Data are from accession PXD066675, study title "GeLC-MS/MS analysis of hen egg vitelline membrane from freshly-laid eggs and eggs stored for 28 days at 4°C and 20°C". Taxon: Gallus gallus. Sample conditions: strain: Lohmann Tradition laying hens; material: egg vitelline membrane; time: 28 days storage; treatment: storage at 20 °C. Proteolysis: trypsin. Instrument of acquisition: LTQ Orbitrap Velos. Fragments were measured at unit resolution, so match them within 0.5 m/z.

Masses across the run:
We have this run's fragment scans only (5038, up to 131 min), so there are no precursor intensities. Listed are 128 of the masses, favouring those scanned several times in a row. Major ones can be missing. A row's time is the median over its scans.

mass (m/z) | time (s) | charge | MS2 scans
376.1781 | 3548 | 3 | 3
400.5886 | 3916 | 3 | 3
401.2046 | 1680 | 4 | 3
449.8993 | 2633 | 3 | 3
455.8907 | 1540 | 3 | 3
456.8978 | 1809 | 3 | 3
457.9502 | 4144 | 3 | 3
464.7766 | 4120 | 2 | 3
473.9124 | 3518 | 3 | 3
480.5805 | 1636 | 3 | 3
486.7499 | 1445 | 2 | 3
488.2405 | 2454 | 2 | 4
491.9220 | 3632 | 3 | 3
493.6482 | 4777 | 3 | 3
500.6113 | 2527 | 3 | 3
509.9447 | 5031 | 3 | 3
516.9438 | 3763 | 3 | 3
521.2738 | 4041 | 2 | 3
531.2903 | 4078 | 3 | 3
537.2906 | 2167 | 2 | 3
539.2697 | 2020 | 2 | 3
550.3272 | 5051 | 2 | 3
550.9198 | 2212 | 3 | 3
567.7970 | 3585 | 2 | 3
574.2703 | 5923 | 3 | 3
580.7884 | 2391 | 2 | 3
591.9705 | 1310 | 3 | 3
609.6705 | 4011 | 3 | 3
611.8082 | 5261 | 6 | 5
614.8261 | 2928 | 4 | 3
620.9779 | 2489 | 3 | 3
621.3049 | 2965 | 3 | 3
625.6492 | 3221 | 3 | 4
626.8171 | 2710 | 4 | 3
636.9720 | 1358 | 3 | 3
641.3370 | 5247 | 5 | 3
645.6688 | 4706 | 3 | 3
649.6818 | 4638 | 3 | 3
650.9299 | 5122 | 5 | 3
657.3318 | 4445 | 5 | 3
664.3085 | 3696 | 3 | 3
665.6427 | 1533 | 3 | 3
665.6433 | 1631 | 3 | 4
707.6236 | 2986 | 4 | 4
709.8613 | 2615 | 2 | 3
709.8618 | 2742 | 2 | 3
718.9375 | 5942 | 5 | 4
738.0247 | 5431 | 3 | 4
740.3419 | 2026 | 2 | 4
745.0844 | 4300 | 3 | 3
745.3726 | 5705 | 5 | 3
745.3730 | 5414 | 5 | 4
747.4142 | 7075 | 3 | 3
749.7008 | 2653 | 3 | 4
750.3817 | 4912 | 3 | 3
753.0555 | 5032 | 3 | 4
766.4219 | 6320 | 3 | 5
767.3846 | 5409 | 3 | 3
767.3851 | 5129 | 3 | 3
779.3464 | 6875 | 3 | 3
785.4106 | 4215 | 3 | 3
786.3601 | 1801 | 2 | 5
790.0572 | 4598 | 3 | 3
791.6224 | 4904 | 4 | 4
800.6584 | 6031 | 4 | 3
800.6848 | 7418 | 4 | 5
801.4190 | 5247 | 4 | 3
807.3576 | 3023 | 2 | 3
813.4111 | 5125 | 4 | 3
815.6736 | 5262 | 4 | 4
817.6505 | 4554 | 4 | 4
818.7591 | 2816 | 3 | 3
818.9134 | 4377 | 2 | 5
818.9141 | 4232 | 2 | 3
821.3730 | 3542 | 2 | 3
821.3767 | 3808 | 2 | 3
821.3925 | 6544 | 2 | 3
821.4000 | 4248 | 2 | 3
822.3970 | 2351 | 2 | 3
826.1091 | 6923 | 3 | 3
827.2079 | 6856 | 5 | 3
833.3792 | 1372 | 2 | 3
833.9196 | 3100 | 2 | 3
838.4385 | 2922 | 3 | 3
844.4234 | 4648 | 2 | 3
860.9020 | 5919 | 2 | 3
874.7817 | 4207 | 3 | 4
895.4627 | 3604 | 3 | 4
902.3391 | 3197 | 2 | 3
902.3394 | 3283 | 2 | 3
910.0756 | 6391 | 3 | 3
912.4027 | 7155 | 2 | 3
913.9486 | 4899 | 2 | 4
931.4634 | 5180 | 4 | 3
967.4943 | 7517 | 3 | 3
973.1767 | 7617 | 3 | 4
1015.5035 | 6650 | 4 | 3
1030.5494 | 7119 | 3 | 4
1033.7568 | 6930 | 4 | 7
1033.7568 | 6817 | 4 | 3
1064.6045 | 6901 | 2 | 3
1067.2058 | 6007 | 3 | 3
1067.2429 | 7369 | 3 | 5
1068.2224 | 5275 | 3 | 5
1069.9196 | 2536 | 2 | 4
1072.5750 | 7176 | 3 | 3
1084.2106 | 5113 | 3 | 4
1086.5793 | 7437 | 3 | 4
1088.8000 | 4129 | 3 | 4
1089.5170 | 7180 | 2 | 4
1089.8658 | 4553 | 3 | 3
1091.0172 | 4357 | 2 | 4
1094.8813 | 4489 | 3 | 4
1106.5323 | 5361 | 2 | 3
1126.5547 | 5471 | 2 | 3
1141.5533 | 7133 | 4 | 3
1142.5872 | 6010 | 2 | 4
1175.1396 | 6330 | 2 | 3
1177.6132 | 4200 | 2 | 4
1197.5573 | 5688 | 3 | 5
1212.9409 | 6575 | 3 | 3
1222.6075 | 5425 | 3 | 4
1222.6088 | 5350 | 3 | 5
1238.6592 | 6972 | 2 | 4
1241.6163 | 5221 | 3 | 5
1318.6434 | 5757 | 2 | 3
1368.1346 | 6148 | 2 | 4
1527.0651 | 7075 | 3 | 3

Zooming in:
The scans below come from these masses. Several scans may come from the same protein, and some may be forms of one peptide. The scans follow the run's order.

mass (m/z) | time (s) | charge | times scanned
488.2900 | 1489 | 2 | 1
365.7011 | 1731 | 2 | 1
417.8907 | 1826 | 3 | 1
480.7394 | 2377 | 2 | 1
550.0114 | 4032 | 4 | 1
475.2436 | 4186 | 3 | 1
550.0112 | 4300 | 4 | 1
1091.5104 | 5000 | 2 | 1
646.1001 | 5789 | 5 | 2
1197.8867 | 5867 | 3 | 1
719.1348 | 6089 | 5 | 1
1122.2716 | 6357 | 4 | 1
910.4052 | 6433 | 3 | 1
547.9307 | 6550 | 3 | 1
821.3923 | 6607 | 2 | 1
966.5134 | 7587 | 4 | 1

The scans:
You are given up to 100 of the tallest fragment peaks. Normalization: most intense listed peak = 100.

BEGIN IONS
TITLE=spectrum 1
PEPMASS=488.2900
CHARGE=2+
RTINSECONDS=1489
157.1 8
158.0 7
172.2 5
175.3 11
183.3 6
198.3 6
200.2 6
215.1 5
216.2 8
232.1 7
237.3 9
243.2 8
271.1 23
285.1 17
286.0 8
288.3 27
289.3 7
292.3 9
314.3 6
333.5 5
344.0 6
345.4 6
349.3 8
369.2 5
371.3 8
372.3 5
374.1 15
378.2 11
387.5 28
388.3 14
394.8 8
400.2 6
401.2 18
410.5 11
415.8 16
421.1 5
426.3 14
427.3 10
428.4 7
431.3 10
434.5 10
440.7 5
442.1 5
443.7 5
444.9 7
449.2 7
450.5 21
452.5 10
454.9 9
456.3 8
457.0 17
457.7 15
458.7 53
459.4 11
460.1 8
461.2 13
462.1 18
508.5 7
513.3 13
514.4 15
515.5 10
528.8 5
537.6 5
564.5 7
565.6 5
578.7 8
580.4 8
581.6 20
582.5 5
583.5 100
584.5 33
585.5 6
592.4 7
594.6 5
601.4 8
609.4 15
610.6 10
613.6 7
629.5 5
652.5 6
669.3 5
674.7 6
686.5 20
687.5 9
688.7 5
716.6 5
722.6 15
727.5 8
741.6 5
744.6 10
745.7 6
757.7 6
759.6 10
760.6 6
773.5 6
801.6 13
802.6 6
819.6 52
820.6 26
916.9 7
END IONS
Likeliest peptide: RPLTLYGR
Certainty: 99%
Could also be: none
Assignments: y(1) at 175.3; b(2)-NH3 at 237.3; y(7)(2+) at 410.5; y(4) at 508.5; b(5)-NH3 at 564.5; b(5) at 581.6; b(5)+i at 582.5; y(5)-NH3 at 592.4; y(5) at 609.4; y(6) at 722.6; b(6)-NH3 at 727.5; b(6) at 744.6; b(6)+i at 745.7; b(7) at 801.6; y(7) at 819.6; y(7)+i at 820.6

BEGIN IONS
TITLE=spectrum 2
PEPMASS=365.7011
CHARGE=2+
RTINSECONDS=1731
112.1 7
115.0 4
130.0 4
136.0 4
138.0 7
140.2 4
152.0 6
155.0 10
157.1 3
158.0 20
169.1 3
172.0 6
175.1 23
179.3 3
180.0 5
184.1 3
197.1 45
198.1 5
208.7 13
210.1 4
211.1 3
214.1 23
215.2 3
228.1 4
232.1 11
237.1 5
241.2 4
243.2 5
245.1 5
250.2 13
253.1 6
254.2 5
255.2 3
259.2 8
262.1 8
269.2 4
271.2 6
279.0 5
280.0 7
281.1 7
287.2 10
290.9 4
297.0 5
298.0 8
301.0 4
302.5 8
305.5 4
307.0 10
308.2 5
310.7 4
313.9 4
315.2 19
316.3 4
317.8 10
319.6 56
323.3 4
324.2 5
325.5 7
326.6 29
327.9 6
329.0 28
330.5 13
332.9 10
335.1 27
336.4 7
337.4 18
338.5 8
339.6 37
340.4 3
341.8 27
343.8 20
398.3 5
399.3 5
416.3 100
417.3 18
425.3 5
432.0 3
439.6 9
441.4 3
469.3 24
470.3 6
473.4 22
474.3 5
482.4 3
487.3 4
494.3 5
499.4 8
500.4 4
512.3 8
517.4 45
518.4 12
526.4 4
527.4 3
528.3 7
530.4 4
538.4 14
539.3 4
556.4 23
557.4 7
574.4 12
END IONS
Likeliest peptide: GRTPGSR
Certainty: 99%
Could also be: none
Assignments: y(1) at 175.1; b(2)-NH3 at 197.1; y(4)(2+) at 208.7; b(2) at 214.1; y(2) at 262.1; a(3) at 287.2; b(3) at 315.2; y(6)(2+) at 337.4; y(4) at 416.3; y(4)+i at 417.3; b(5) at 469.3; b(5)+i at 470.3; y(5)-H2O at 499.4; y(5) at 517.4; y(5)+i at 518.4; b(6)-H2O at 538.4; b(6) at 556.4; b(6)+i at 557.4

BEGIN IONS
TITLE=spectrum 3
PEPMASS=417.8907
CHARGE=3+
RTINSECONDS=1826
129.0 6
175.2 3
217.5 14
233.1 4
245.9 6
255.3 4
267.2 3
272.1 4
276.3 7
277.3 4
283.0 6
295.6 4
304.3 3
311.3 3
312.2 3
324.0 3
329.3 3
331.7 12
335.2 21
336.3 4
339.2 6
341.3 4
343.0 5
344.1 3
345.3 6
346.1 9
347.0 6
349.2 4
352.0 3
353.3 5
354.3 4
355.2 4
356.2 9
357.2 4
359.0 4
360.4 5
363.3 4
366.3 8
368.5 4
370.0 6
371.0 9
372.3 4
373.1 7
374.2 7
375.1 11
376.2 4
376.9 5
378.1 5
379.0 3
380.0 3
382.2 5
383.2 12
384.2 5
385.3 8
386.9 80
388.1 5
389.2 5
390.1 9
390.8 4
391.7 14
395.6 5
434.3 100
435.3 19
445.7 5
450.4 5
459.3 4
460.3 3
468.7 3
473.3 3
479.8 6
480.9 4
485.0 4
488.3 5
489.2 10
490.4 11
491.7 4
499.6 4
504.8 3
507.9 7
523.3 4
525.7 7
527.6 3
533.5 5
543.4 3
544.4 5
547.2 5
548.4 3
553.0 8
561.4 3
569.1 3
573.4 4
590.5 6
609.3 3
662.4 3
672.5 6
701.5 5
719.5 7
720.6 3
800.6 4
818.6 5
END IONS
Likeliest peptide: FKVN[+0.9840]GDGVVSTK
Certainty: 95%
Could also be: none
Assignments: b(2) at 276.3; b(6)(2+) at 331.7; y(3) at 335.2; b(3) at 375.1; y(4) at 434.3; y(4)+i at 435.3; y(10)(2+) at 489.2; b(4) at 490.4; y(5) at 533.5; y(11)(2+) at 553.0; b(6) at 662.4; b(7) at 719.5; b(7)+i at 720.6

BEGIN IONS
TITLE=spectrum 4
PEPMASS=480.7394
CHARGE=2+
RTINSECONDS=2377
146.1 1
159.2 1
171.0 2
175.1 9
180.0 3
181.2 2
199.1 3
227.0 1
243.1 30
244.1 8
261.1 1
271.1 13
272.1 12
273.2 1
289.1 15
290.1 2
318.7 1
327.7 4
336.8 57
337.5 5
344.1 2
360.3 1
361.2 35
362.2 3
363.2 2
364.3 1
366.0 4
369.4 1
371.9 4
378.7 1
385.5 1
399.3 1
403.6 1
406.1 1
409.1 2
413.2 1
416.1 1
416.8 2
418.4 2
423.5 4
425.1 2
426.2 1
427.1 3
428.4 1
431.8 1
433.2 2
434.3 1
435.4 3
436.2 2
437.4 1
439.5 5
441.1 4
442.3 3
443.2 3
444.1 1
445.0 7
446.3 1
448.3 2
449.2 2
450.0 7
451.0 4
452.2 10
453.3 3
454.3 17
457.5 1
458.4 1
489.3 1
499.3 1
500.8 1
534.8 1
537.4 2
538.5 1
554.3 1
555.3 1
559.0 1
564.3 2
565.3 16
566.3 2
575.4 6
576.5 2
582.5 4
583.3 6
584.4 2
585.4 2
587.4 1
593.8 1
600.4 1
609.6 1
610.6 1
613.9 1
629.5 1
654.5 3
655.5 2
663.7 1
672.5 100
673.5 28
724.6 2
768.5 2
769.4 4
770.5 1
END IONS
Likeliest peptide: QC[+57.0215]PTLWR
Certainty: 98%
Could also be: none
Assignments: y(1) at 175.1; b(2)-H2O at 271.1; b(2) at 289.1; y(5)(2+) at 336.8; y(2)-NH3 at 344.1; y(2) at 361.2; y(2)+i at 362.2; y(6)(2+) at 416.8; y(4) at 575.4; y(4)+i at 576.5; b(5)-NH3 at 583.3; b(5)-NH3+i at 584.4; y(5) at 672.5; y(5)+i at 673.5; b(6)-NH3 at 769.4; b(6)-NH3+i at 770.5

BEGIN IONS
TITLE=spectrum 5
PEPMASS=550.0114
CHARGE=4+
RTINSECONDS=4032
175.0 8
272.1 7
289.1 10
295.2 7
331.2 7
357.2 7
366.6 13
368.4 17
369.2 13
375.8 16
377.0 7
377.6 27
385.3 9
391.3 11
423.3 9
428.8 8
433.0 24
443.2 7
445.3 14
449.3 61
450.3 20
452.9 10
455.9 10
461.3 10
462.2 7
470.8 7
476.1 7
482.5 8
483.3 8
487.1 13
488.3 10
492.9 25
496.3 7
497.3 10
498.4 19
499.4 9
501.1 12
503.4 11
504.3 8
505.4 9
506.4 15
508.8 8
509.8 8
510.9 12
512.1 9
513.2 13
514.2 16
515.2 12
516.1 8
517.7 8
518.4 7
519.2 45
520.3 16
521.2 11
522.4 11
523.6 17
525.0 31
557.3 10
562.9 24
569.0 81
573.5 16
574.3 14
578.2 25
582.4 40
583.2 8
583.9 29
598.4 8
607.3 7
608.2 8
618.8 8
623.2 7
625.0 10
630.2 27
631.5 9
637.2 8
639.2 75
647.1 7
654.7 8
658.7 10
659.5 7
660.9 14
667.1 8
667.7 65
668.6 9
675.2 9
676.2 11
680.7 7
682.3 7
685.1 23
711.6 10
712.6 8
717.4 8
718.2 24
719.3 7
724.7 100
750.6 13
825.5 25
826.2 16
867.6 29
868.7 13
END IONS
Likeliest peptide: HGLDNYRGYSLGNW[+15.9949]VC[+57.0215]AAK
Certainty: 90%
Could also be: none
Assignments: y(3)-NH3 at 272.1; y(3) at 289.1; b(4) at 423.3; b(7)(2+) at 428.8; y(4) at 449.3; y(4)+i at 450.3; b(5)-H2O at 519.2; b(5)-H2O+i at 520.3; b(10)(2+) at 582.4; b(11)(2+) at 639.2; b(12)(2+) at 667.7; b(6)-H2O at 682.3; b(13)(2+) at 724.7; b(14)(2+) at 825.5

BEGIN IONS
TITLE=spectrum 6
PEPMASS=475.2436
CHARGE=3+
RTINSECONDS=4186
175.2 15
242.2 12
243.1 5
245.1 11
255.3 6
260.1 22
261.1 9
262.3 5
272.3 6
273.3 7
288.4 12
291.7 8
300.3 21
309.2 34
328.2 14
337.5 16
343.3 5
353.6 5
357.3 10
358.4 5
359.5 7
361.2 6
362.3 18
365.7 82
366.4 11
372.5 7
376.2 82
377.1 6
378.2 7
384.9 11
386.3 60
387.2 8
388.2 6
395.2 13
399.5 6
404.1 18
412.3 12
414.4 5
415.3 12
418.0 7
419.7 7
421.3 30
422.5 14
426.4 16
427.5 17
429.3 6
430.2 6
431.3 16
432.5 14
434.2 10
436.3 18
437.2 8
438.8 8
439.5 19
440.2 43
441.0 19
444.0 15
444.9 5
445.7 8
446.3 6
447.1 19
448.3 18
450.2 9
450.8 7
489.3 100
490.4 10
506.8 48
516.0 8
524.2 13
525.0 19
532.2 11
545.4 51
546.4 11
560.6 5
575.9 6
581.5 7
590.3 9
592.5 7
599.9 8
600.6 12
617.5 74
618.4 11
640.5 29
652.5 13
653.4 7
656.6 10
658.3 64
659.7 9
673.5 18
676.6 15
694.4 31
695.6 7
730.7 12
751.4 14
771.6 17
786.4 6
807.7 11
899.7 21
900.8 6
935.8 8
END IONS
Likeliest peptide: GSTDYGILQINSR
Certainty: 99%
Could also be: none
Assignments: y(1) at 175.2; y(5)(2+) at 309.2; b(4) at 361.2; y(6)(2+) at 365.7; y(3) at 376.2; y(3)+i at 377.1; y(8)(2+) at 450.8; y(4) at 489.3; y(4)+i at 490.4; b(5) at 524.2; b(10)(2+) at 525.0; y(5) at 617.5; y(5)+i at 618.4; y(11)(2+) at 640.5; b(7) at 694.4; b(7)+i at 695.6; y(6) at 730.7

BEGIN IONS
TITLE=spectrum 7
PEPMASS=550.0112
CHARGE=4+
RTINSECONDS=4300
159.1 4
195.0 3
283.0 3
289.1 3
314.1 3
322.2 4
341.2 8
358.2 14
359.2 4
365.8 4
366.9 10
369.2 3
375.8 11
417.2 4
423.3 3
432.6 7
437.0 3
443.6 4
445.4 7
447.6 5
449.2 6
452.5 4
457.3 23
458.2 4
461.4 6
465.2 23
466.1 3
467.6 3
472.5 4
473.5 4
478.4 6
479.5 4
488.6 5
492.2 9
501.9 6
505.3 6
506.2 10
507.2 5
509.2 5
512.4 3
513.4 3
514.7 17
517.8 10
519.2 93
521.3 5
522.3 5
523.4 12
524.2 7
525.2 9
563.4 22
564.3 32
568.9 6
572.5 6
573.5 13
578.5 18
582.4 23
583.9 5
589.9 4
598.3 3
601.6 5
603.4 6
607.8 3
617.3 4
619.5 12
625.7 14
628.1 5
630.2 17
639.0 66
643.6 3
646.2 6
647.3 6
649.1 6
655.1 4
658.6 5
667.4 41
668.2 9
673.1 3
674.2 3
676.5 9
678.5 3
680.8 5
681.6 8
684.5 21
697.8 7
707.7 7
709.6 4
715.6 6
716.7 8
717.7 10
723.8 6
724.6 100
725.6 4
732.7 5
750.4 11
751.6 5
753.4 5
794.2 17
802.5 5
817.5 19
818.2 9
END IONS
Likeliest peptide: unassigned

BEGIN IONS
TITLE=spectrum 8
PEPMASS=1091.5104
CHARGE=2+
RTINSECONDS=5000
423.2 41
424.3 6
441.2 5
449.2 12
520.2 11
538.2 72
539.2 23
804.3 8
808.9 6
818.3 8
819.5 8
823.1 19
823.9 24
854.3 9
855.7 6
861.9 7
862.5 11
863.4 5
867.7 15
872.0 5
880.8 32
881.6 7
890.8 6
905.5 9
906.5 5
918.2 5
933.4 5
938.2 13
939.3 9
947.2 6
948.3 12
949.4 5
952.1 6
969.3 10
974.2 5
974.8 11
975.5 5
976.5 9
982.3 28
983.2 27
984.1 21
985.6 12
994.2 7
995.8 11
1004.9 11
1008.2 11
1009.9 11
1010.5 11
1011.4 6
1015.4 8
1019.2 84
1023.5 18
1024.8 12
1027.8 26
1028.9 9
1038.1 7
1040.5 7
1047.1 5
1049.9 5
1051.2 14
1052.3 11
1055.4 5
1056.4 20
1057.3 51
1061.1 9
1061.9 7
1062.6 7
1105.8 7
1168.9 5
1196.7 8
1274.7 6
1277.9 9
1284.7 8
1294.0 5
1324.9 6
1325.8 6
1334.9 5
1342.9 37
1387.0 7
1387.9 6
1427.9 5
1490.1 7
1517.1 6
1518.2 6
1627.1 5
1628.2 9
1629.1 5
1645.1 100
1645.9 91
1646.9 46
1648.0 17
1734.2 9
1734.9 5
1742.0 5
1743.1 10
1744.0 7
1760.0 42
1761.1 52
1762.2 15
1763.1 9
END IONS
Likeliest peptide: HGLDN[+0.9840]YRGYSLGNWVC[+57.0215]AAK
Certainty: 99%
Could also be: none
Assignments: b(4) at 423.2; b(4)+i at 424.3; y(4) at 449.2; b(5)-H2O at 520.2; b(5) at 538.2; b(5)+i at 539.2; y(14)(2+) at 823.1; b(15)(2+) at 867.7; y(15)(2+) at 880.8; y(8) at 905.5; y(8)+i at 906.5; y(16)(2+) at 938.2; y(10) at 1105.8; b(11) at 1277.9; y(14) at 1645.1; y(14)+i at 1645.9; y(15)-H2O at 1742.0; y(15) at 1760.0; y(15)+i at 1761.1

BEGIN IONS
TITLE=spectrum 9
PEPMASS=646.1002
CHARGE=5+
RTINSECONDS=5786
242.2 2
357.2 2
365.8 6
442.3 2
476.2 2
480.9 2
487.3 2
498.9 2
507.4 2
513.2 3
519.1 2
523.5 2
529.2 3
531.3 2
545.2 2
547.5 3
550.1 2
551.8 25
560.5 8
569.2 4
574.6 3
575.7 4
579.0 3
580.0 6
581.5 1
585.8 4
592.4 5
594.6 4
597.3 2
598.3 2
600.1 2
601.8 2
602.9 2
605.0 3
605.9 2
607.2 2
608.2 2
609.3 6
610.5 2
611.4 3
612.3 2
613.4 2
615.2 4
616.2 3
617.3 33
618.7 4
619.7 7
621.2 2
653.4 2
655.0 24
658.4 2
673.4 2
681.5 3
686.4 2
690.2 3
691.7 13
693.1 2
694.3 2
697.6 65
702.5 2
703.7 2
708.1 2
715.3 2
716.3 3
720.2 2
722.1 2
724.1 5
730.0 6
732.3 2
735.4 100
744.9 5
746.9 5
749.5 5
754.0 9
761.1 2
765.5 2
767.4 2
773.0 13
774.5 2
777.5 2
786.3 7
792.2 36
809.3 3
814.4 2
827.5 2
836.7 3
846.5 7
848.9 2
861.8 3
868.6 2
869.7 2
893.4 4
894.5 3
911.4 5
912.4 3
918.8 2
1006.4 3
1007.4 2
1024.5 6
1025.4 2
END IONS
Likeliest peptide: NTDGSTDYGILQINSRWWC[+57.0215]NDGRTPGSR
Certainty: 98%
Could also be: none
Assignments: y(15)(3+) at 617.3; y(16)(3+) at 655.0; y(17)(3+) at 697.6; y(18)(3+) at 735.4; y(19)(3+) at 773.0; y(20)(3+) at 792.2; b(9)-H2O at 893.4; b(9)-H2O+i at 894.5; b(9) at 911.4; b(9)+i at 912.4; b(10) at 1024.5; b(10)+i at 1025.4

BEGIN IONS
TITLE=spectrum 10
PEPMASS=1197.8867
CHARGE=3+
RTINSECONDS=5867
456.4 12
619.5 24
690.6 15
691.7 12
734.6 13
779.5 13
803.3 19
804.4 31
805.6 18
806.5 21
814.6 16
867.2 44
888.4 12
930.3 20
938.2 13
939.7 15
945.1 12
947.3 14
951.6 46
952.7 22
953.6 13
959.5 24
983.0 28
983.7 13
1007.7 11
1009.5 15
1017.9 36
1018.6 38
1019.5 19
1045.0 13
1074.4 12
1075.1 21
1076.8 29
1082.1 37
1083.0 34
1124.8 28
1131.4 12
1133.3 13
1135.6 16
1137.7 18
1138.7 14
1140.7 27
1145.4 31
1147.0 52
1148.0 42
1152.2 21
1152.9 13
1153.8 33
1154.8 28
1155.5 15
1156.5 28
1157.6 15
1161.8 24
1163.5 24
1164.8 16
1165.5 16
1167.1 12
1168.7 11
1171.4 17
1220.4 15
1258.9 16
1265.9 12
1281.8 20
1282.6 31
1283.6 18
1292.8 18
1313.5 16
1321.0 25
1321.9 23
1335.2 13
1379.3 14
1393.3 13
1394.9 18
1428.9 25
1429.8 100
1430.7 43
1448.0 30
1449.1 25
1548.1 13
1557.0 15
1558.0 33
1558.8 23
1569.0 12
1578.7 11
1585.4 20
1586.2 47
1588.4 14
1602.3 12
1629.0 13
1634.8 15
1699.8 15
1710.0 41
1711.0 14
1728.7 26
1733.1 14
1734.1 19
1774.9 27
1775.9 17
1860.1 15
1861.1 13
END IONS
Likeliest peptide: HGLDNYRGYSLGNWVC[+57.0215]AAKFESN[+0.9840]FNTQATNR
Certainty: 85%
Could also be: none
Assignments: y(6) at 690.6; y(7) at 804.4; b(15)(2+) at 867.2; b(16)-H2O(2+) at 938.2; b(16)(2+) at 947.3; y(8) at 951.6; y(8)+i at 952.7; b(18)(2+) at 1017.9; b(9) at 1076.8; b(19)(2+) at 1082.1; y(10)-H2O or a(10) at 1135.6; y(10) at 1153.8; y(10)+i at 1154.8; b(10) at 1163.5; b(21)(2+) at 1220.4; y(22)(2+) or b(11)-H2O at 1258.9; y(11) at 1282.6; y(11)+i at 1283.6; b(24)(2+) at 1394.9; y(12) at 1429.8; y(12)+i at 1430.7; y(13) at 1558.0; y(27)(2+) at 1585.4; y(14) at 1629.0; b(15) at 1733.1; y(16) at 1860.1; y(16)+i at 1861.1

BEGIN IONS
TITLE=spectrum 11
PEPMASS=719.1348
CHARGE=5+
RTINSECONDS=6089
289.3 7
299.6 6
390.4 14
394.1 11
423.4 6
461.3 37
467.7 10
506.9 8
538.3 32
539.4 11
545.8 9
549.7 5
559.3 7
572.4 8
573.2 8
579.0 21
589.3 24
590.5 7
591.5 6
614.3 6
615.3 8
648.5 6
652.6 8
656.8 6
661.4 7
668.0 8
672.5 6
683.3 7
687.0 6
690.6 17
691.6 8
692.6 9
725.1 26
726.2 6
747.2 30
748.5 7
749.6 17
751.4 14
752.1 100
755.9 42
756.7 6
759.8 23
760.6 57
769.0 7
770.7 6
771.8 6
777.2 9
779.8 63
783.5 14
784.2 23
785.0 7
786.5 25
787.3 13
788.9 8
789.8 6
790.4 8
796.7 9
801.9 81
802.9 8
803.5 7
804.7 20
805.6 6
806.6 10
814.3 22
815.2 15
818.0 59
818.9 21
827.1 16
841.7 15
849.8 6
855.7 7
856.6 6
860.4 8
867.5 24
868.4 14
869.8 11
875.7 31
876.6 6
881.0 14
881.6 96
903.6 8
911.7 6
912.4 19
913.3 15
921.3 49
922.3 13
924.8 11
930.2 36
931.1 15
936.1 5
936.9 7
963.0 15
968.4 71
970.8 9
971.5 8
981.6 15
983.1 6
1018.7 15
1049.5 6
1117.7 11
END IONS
Likeliest peptide: HGLDN[+0.9840]YRGYSLGNWVC[+57.0215]AAKFESNFNTQATNR
Certainty: 75%
Could also be: HGLDNYRGYSLGN[+0.9840]WVC[+57.0215]AAKFESNFNTQATNR 15%
The doubt is over which residue is modified.
Assignments under the best match: y(2) at 289.3; y(4) at 461.3; b(5) at 538.3; y(5) at 589.3; y(5)+i at 590.5; y(6)-H2O at 672.5; b(6)-H2O at 683.3; y(6) at 690.6; y(6)+i at 691.6; b(13)(2+) at 725.1; y(7)-H2O at 786.5; y(7)-H2O+i at 787.3; b(21)(3+) or y(14)(2+) at 814.3; b(14)(2+) at 818.0; b(15)(2+) at 867.5; y(16)(2+) at 930.2; b(25)(3+) at 968.4; b(17)(2+) at 983.1; b(18)(2+) at 1018.7

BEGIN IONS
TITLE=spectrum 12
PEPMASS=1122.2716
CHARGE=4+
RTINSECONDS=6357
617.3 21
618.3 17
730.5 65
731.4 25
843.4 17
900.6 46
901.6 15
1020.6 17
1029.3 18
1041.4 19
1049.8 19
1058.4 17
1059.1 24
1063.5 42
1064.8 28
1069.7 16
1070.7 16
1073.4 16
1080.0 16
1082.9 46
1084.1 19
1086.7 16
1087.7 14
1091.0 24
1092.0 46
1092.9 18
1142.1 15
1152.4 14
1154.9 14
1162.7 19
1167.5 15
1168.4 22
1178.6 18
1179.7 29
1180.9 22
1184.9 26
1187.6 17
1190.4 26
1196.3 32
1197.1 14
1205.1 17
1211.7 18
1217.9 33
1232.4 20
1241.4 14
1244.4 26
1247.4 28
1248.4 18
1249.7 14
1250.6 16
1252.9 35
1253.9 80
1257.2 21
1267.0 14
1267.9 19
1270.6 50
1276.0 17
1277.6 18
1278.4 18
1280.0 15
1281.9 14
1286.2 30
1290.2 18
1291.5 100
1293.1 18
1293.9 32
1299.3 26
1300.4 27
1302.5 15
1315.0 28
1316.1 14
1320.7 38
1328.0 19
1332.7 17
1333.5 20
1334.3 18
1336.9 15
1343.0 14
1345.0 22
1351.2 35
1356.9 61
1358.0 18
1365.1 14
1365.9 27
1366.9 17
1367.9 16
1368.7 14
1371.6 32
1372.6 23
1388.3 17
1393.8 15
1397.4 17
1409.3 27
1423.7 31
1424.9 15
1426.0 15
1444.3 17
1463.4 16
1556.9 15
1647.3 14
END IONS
Likeliest peptide: not identified

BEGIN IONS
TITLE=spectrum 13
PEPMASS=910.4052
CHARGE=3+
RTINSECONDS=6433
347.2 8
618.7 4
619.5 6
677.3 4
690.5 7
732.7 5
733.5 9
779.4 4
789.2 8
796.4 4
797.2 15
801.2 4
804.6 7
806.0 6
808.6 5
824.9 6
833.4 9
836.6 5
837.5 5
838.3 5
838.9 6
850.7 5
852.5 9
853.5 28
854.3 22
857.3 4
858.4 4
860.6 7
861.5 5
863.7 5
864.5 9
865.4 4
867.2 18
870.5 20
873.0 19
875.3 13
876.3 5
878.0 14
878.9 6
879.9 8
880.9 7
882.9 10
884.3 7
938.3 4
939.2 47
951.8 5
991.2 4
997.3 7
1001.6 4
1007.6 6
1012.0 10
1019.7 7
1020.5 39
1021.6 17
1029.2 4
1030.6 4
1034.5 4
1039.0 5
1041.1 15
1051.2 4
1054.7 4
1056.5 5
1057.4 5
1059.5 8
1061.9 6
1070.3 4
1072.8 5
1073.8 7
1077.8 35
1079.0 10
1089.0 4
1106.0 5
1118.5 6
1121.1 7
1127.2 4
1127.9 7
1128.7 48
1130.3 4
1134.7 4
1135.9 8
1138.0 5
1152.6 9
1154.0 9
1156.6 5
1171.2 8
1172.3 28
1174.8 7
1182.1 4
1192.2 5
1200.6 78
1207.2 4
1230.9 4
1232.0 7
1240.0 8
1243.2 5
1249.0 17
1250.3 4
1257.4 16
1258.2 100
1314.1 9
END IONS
Likeliest peptide: NTDGSTDYGILQINSRWWC[+57.0215]N[+0.9840]DGR
Certainty: 75%
Could also be: NTDGSTDYGILQIN[+0.9840]SRWWC[+57.0215]NDGR 15%; NTDGSTDYGILQ[+0.9840]INSRWWC[+57.0215]NDGR 10%
The doubt is over which residue is modified.
Assignments under the best match: y(3) at 347.2; y(12)(2+) at 797.2; y(13)(2+) at 853.5; y(16)(2+) at 1020.5; y(17)(2+) at 1077.8; y(21)(2+) at 1257.4

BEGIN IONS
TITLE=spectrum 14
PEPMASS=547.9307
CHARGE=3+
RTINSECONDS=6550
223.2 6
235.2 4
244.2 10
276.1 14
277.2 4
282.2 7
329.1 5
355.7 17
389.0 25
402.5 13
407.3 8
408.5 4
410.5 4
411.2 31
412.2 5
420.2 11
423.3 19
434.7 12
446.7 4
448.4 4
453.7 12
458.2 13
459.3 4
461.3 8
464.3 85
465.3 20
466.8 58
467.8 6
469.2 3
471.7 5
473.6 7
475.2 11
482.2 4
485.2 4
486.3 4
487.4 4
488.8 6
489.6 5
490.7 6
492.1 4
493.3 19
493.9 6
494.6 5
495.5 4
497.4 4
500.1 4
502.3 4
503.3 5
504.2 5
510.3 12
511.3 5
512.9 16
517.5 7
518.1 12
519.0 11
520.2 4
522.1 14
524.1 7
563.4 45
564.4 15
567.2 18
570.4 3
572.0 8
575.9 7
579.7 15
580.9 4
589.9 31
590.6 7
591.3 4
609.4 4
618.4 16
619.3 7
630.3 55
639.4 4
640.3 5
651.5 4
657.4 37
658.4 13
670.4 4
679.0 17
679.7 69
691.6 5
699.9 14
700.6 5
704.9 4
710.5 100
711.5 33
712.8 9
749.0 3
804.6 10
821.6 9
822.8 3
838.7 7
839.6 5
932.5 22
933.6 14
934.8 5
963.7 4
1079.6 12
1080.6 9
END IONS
Likeliest peptide: FSFQM[+15.9949]FQFVGYPK
Certainty: 99%
Could also be: none
Assignments: b(2) at 235.2; y(2) at 244.2; y(6)(2+) at 355.7; y(3) at 407.3; y(7)(2+) at 420.2; y(4) at 464.3; y(4)+i at 465.3; b(7)(2+) at 466.8; y(8)(2+) or b(4)-NH3 at 493.3; b(4) at 510.3; b(4)+i at 511.3; y(5) at 563.4; y(5)+i at 564.4; y(9)(2+) at 567.2; b(9)(2+) at 589.9; b(10)(2+) at 618.4; b(5)-NH3 at 640.3; b(5) at 657.4; b(5)+i at 658.4; b(11)(2+) at 699.9; y(6) at 710.5; y(6)+i at 711.5; b(7) at 932.5; b(7)+i at 933.6; b(8) at 1079.6; b(8)+i at 1080.6

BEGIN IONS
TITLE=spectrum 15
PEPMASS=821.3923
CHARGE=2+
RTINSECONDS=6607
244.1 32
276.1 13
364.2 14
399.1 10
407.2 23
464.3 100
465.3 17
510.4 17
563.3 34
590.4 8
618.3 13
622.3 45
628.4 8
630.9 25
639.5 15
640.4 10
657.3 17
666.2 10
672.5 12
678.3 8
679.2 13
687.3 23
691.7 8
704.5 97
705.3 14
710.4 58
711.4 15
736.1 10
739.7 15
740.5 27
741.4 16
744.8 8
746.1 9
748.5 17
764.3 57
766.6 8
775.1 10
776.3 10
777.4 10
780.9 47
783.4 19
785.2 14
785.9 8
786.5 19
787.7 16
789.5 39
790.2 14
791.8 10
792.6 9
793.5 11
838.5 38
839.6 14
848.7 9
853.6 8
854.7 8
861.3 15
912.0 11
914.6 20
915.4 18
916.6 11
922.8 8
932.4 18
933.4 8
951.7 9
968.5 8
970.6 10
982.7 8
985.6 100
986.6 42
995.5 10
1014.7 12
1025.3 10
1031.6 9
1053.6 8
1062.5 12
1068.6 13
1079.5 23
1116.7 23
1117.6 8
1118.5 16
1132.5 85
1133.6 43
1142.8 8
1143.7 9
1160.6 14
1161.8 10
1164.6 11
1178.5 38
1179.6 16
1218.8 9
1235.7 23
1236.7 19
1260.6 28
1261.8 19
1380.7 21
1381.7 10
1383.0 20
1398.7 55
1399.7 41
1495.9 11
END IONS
Same neutral mass as scan 14, at another charge. Recurring here: that scan's b(5), b(7), b(8), y(2), y(3), y(4), y(5) and y(6).
Likeliest peptide: FSFQM[+15.9949]FQFVGYPK
Certainty: 99%
Could also be: none
Assignments: y(2) at 244.1; b(3)-H2O at 364.2; y(3) at 407.2; y(4) at 464.3; y(4)+i at 465.3; y(5) at 563.3; y(10)(2+) at 630.9; b(5) at 657.3; y(11)(2+) at 704.5; y(6) at 710.4; y(6)+i at 711.4; y(7) at 838.5; y(7)+i at 839.6; b(7) at 932.4; b(7)+i at 933.4; y(8)-NH3 at 968.5; y(8) at 985.6; y(8)+i at 986.6; b(8)-NH3 at 1062.5; b(8) at 1079.5; y(9) at 1132.5; y(9)+i at 1133.6; b(9)-H2O at 1160.6; b(9)-H2O+i at 1161.8; b(9) at 1178.5; b(9)+i at 1179.6; b(10) at 1235.7; b(10)+i at 1236.7; y(10) at 1260.6; y(10)+i at 1261.8; b(11)-H2O at 1380.7; b(11)-H2O+i at 1381.7; b(11) at 1398.7; b(11)+i at 1399.7

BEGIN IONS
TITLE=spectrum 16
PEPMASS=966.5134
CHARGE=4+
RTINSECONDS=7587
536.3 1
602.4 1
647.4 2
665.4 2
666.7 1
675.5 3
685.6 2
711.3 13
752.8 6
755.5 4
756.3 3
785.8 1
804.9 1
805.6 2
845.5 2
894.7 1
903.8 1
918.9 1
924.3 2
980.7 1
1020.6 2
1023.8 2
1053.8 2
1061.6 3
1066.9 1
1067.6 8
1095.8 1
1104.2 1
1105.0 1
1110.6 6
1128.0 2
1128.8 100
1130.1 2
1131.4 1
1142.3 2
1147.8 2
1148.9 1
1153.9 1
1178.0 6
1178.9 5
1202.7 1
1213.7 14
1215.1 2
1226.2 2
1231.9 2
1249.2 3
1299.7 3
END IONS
Likeliest peptide: TASYLEPYDLLTAAVPITDTLYVMLKIEGQHQLR
Certainty: 60%
Could also be: none
Assignments: b(6) at 665.4; y(20)(2+) at 1178.0

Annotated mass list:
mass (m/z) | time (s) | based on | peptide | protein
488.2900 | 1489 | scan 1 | RPLTLYGR | CDH1
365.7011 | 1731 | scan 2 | GRTPGSR | LYZ
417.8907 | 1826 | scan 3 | FKVN[+0.9840]GDGVVSTK | CDH1
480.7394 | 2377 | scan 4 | QC[+57.0215]PTLWR | UMOD
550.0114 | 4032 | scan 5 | HGLDNYRGYSLGNW[+15.9949]VC[+57.0215]AAK | LYZ
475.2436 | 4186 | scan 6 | GSTDYGILQINSR | LYZ
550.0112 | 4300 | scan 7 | unknown | -
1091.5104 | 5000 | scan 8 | HGLDN[+0.9840]YRGYSLGNWVC[+57.0215]AAK | LYZ
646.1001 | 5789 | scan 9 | NTDGSTDYGILQINSRWWC[+57.0215]NDGRTPGSR | LYZ
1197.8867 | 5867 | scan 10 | HGLDNYRGYSLGNWVC[+57.0215]AAKFESN[+0.9840]FNTQATNR | LYZ
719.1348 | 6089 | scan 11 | HGLDN[+0.9840]YRGYSLGNWVC[+57.0215]AAKFESNFNTQATNR (site uncertain) | LYZ
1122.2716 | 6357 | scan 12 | unknown | -
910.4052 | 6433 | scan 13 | NTDGSTDYGILQINSRWWC[+57.0215]N[+0.9840]DGR (site uncertain) | LYZ
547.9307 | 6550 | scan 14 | FSFQM[+15.9949]FQFVGYPK | UMOD
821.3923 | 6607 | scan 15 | FSFQM[+15.9949]FQFVGYPK | UMOD
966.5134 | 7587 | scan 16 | TASYLEPYDLLTAAVPITDTLYVMLKIEGQHQLR (uncertain) | UMOD, if the peptide is right

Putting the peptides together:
- Scans 1 and 3: 2 peptides of Cadherin-1 (CDH1, P08641). These scans cover residues 82-101 of its 887 residues.
- Scans 2, 5, 6, 8, 9, 10, 11 and 13: 6 peptides of Lysozyme C (LYZ, P00698). These scans cover residues 33-91 of its 147 residues.
- Scans 4, 14 and 15: 2 peptides of Uromodulin (UMOD, A0A8V0ZX78). These scans cover residues 306-318 and 339-345 of its 419 residues. Scan 16 may belong here too.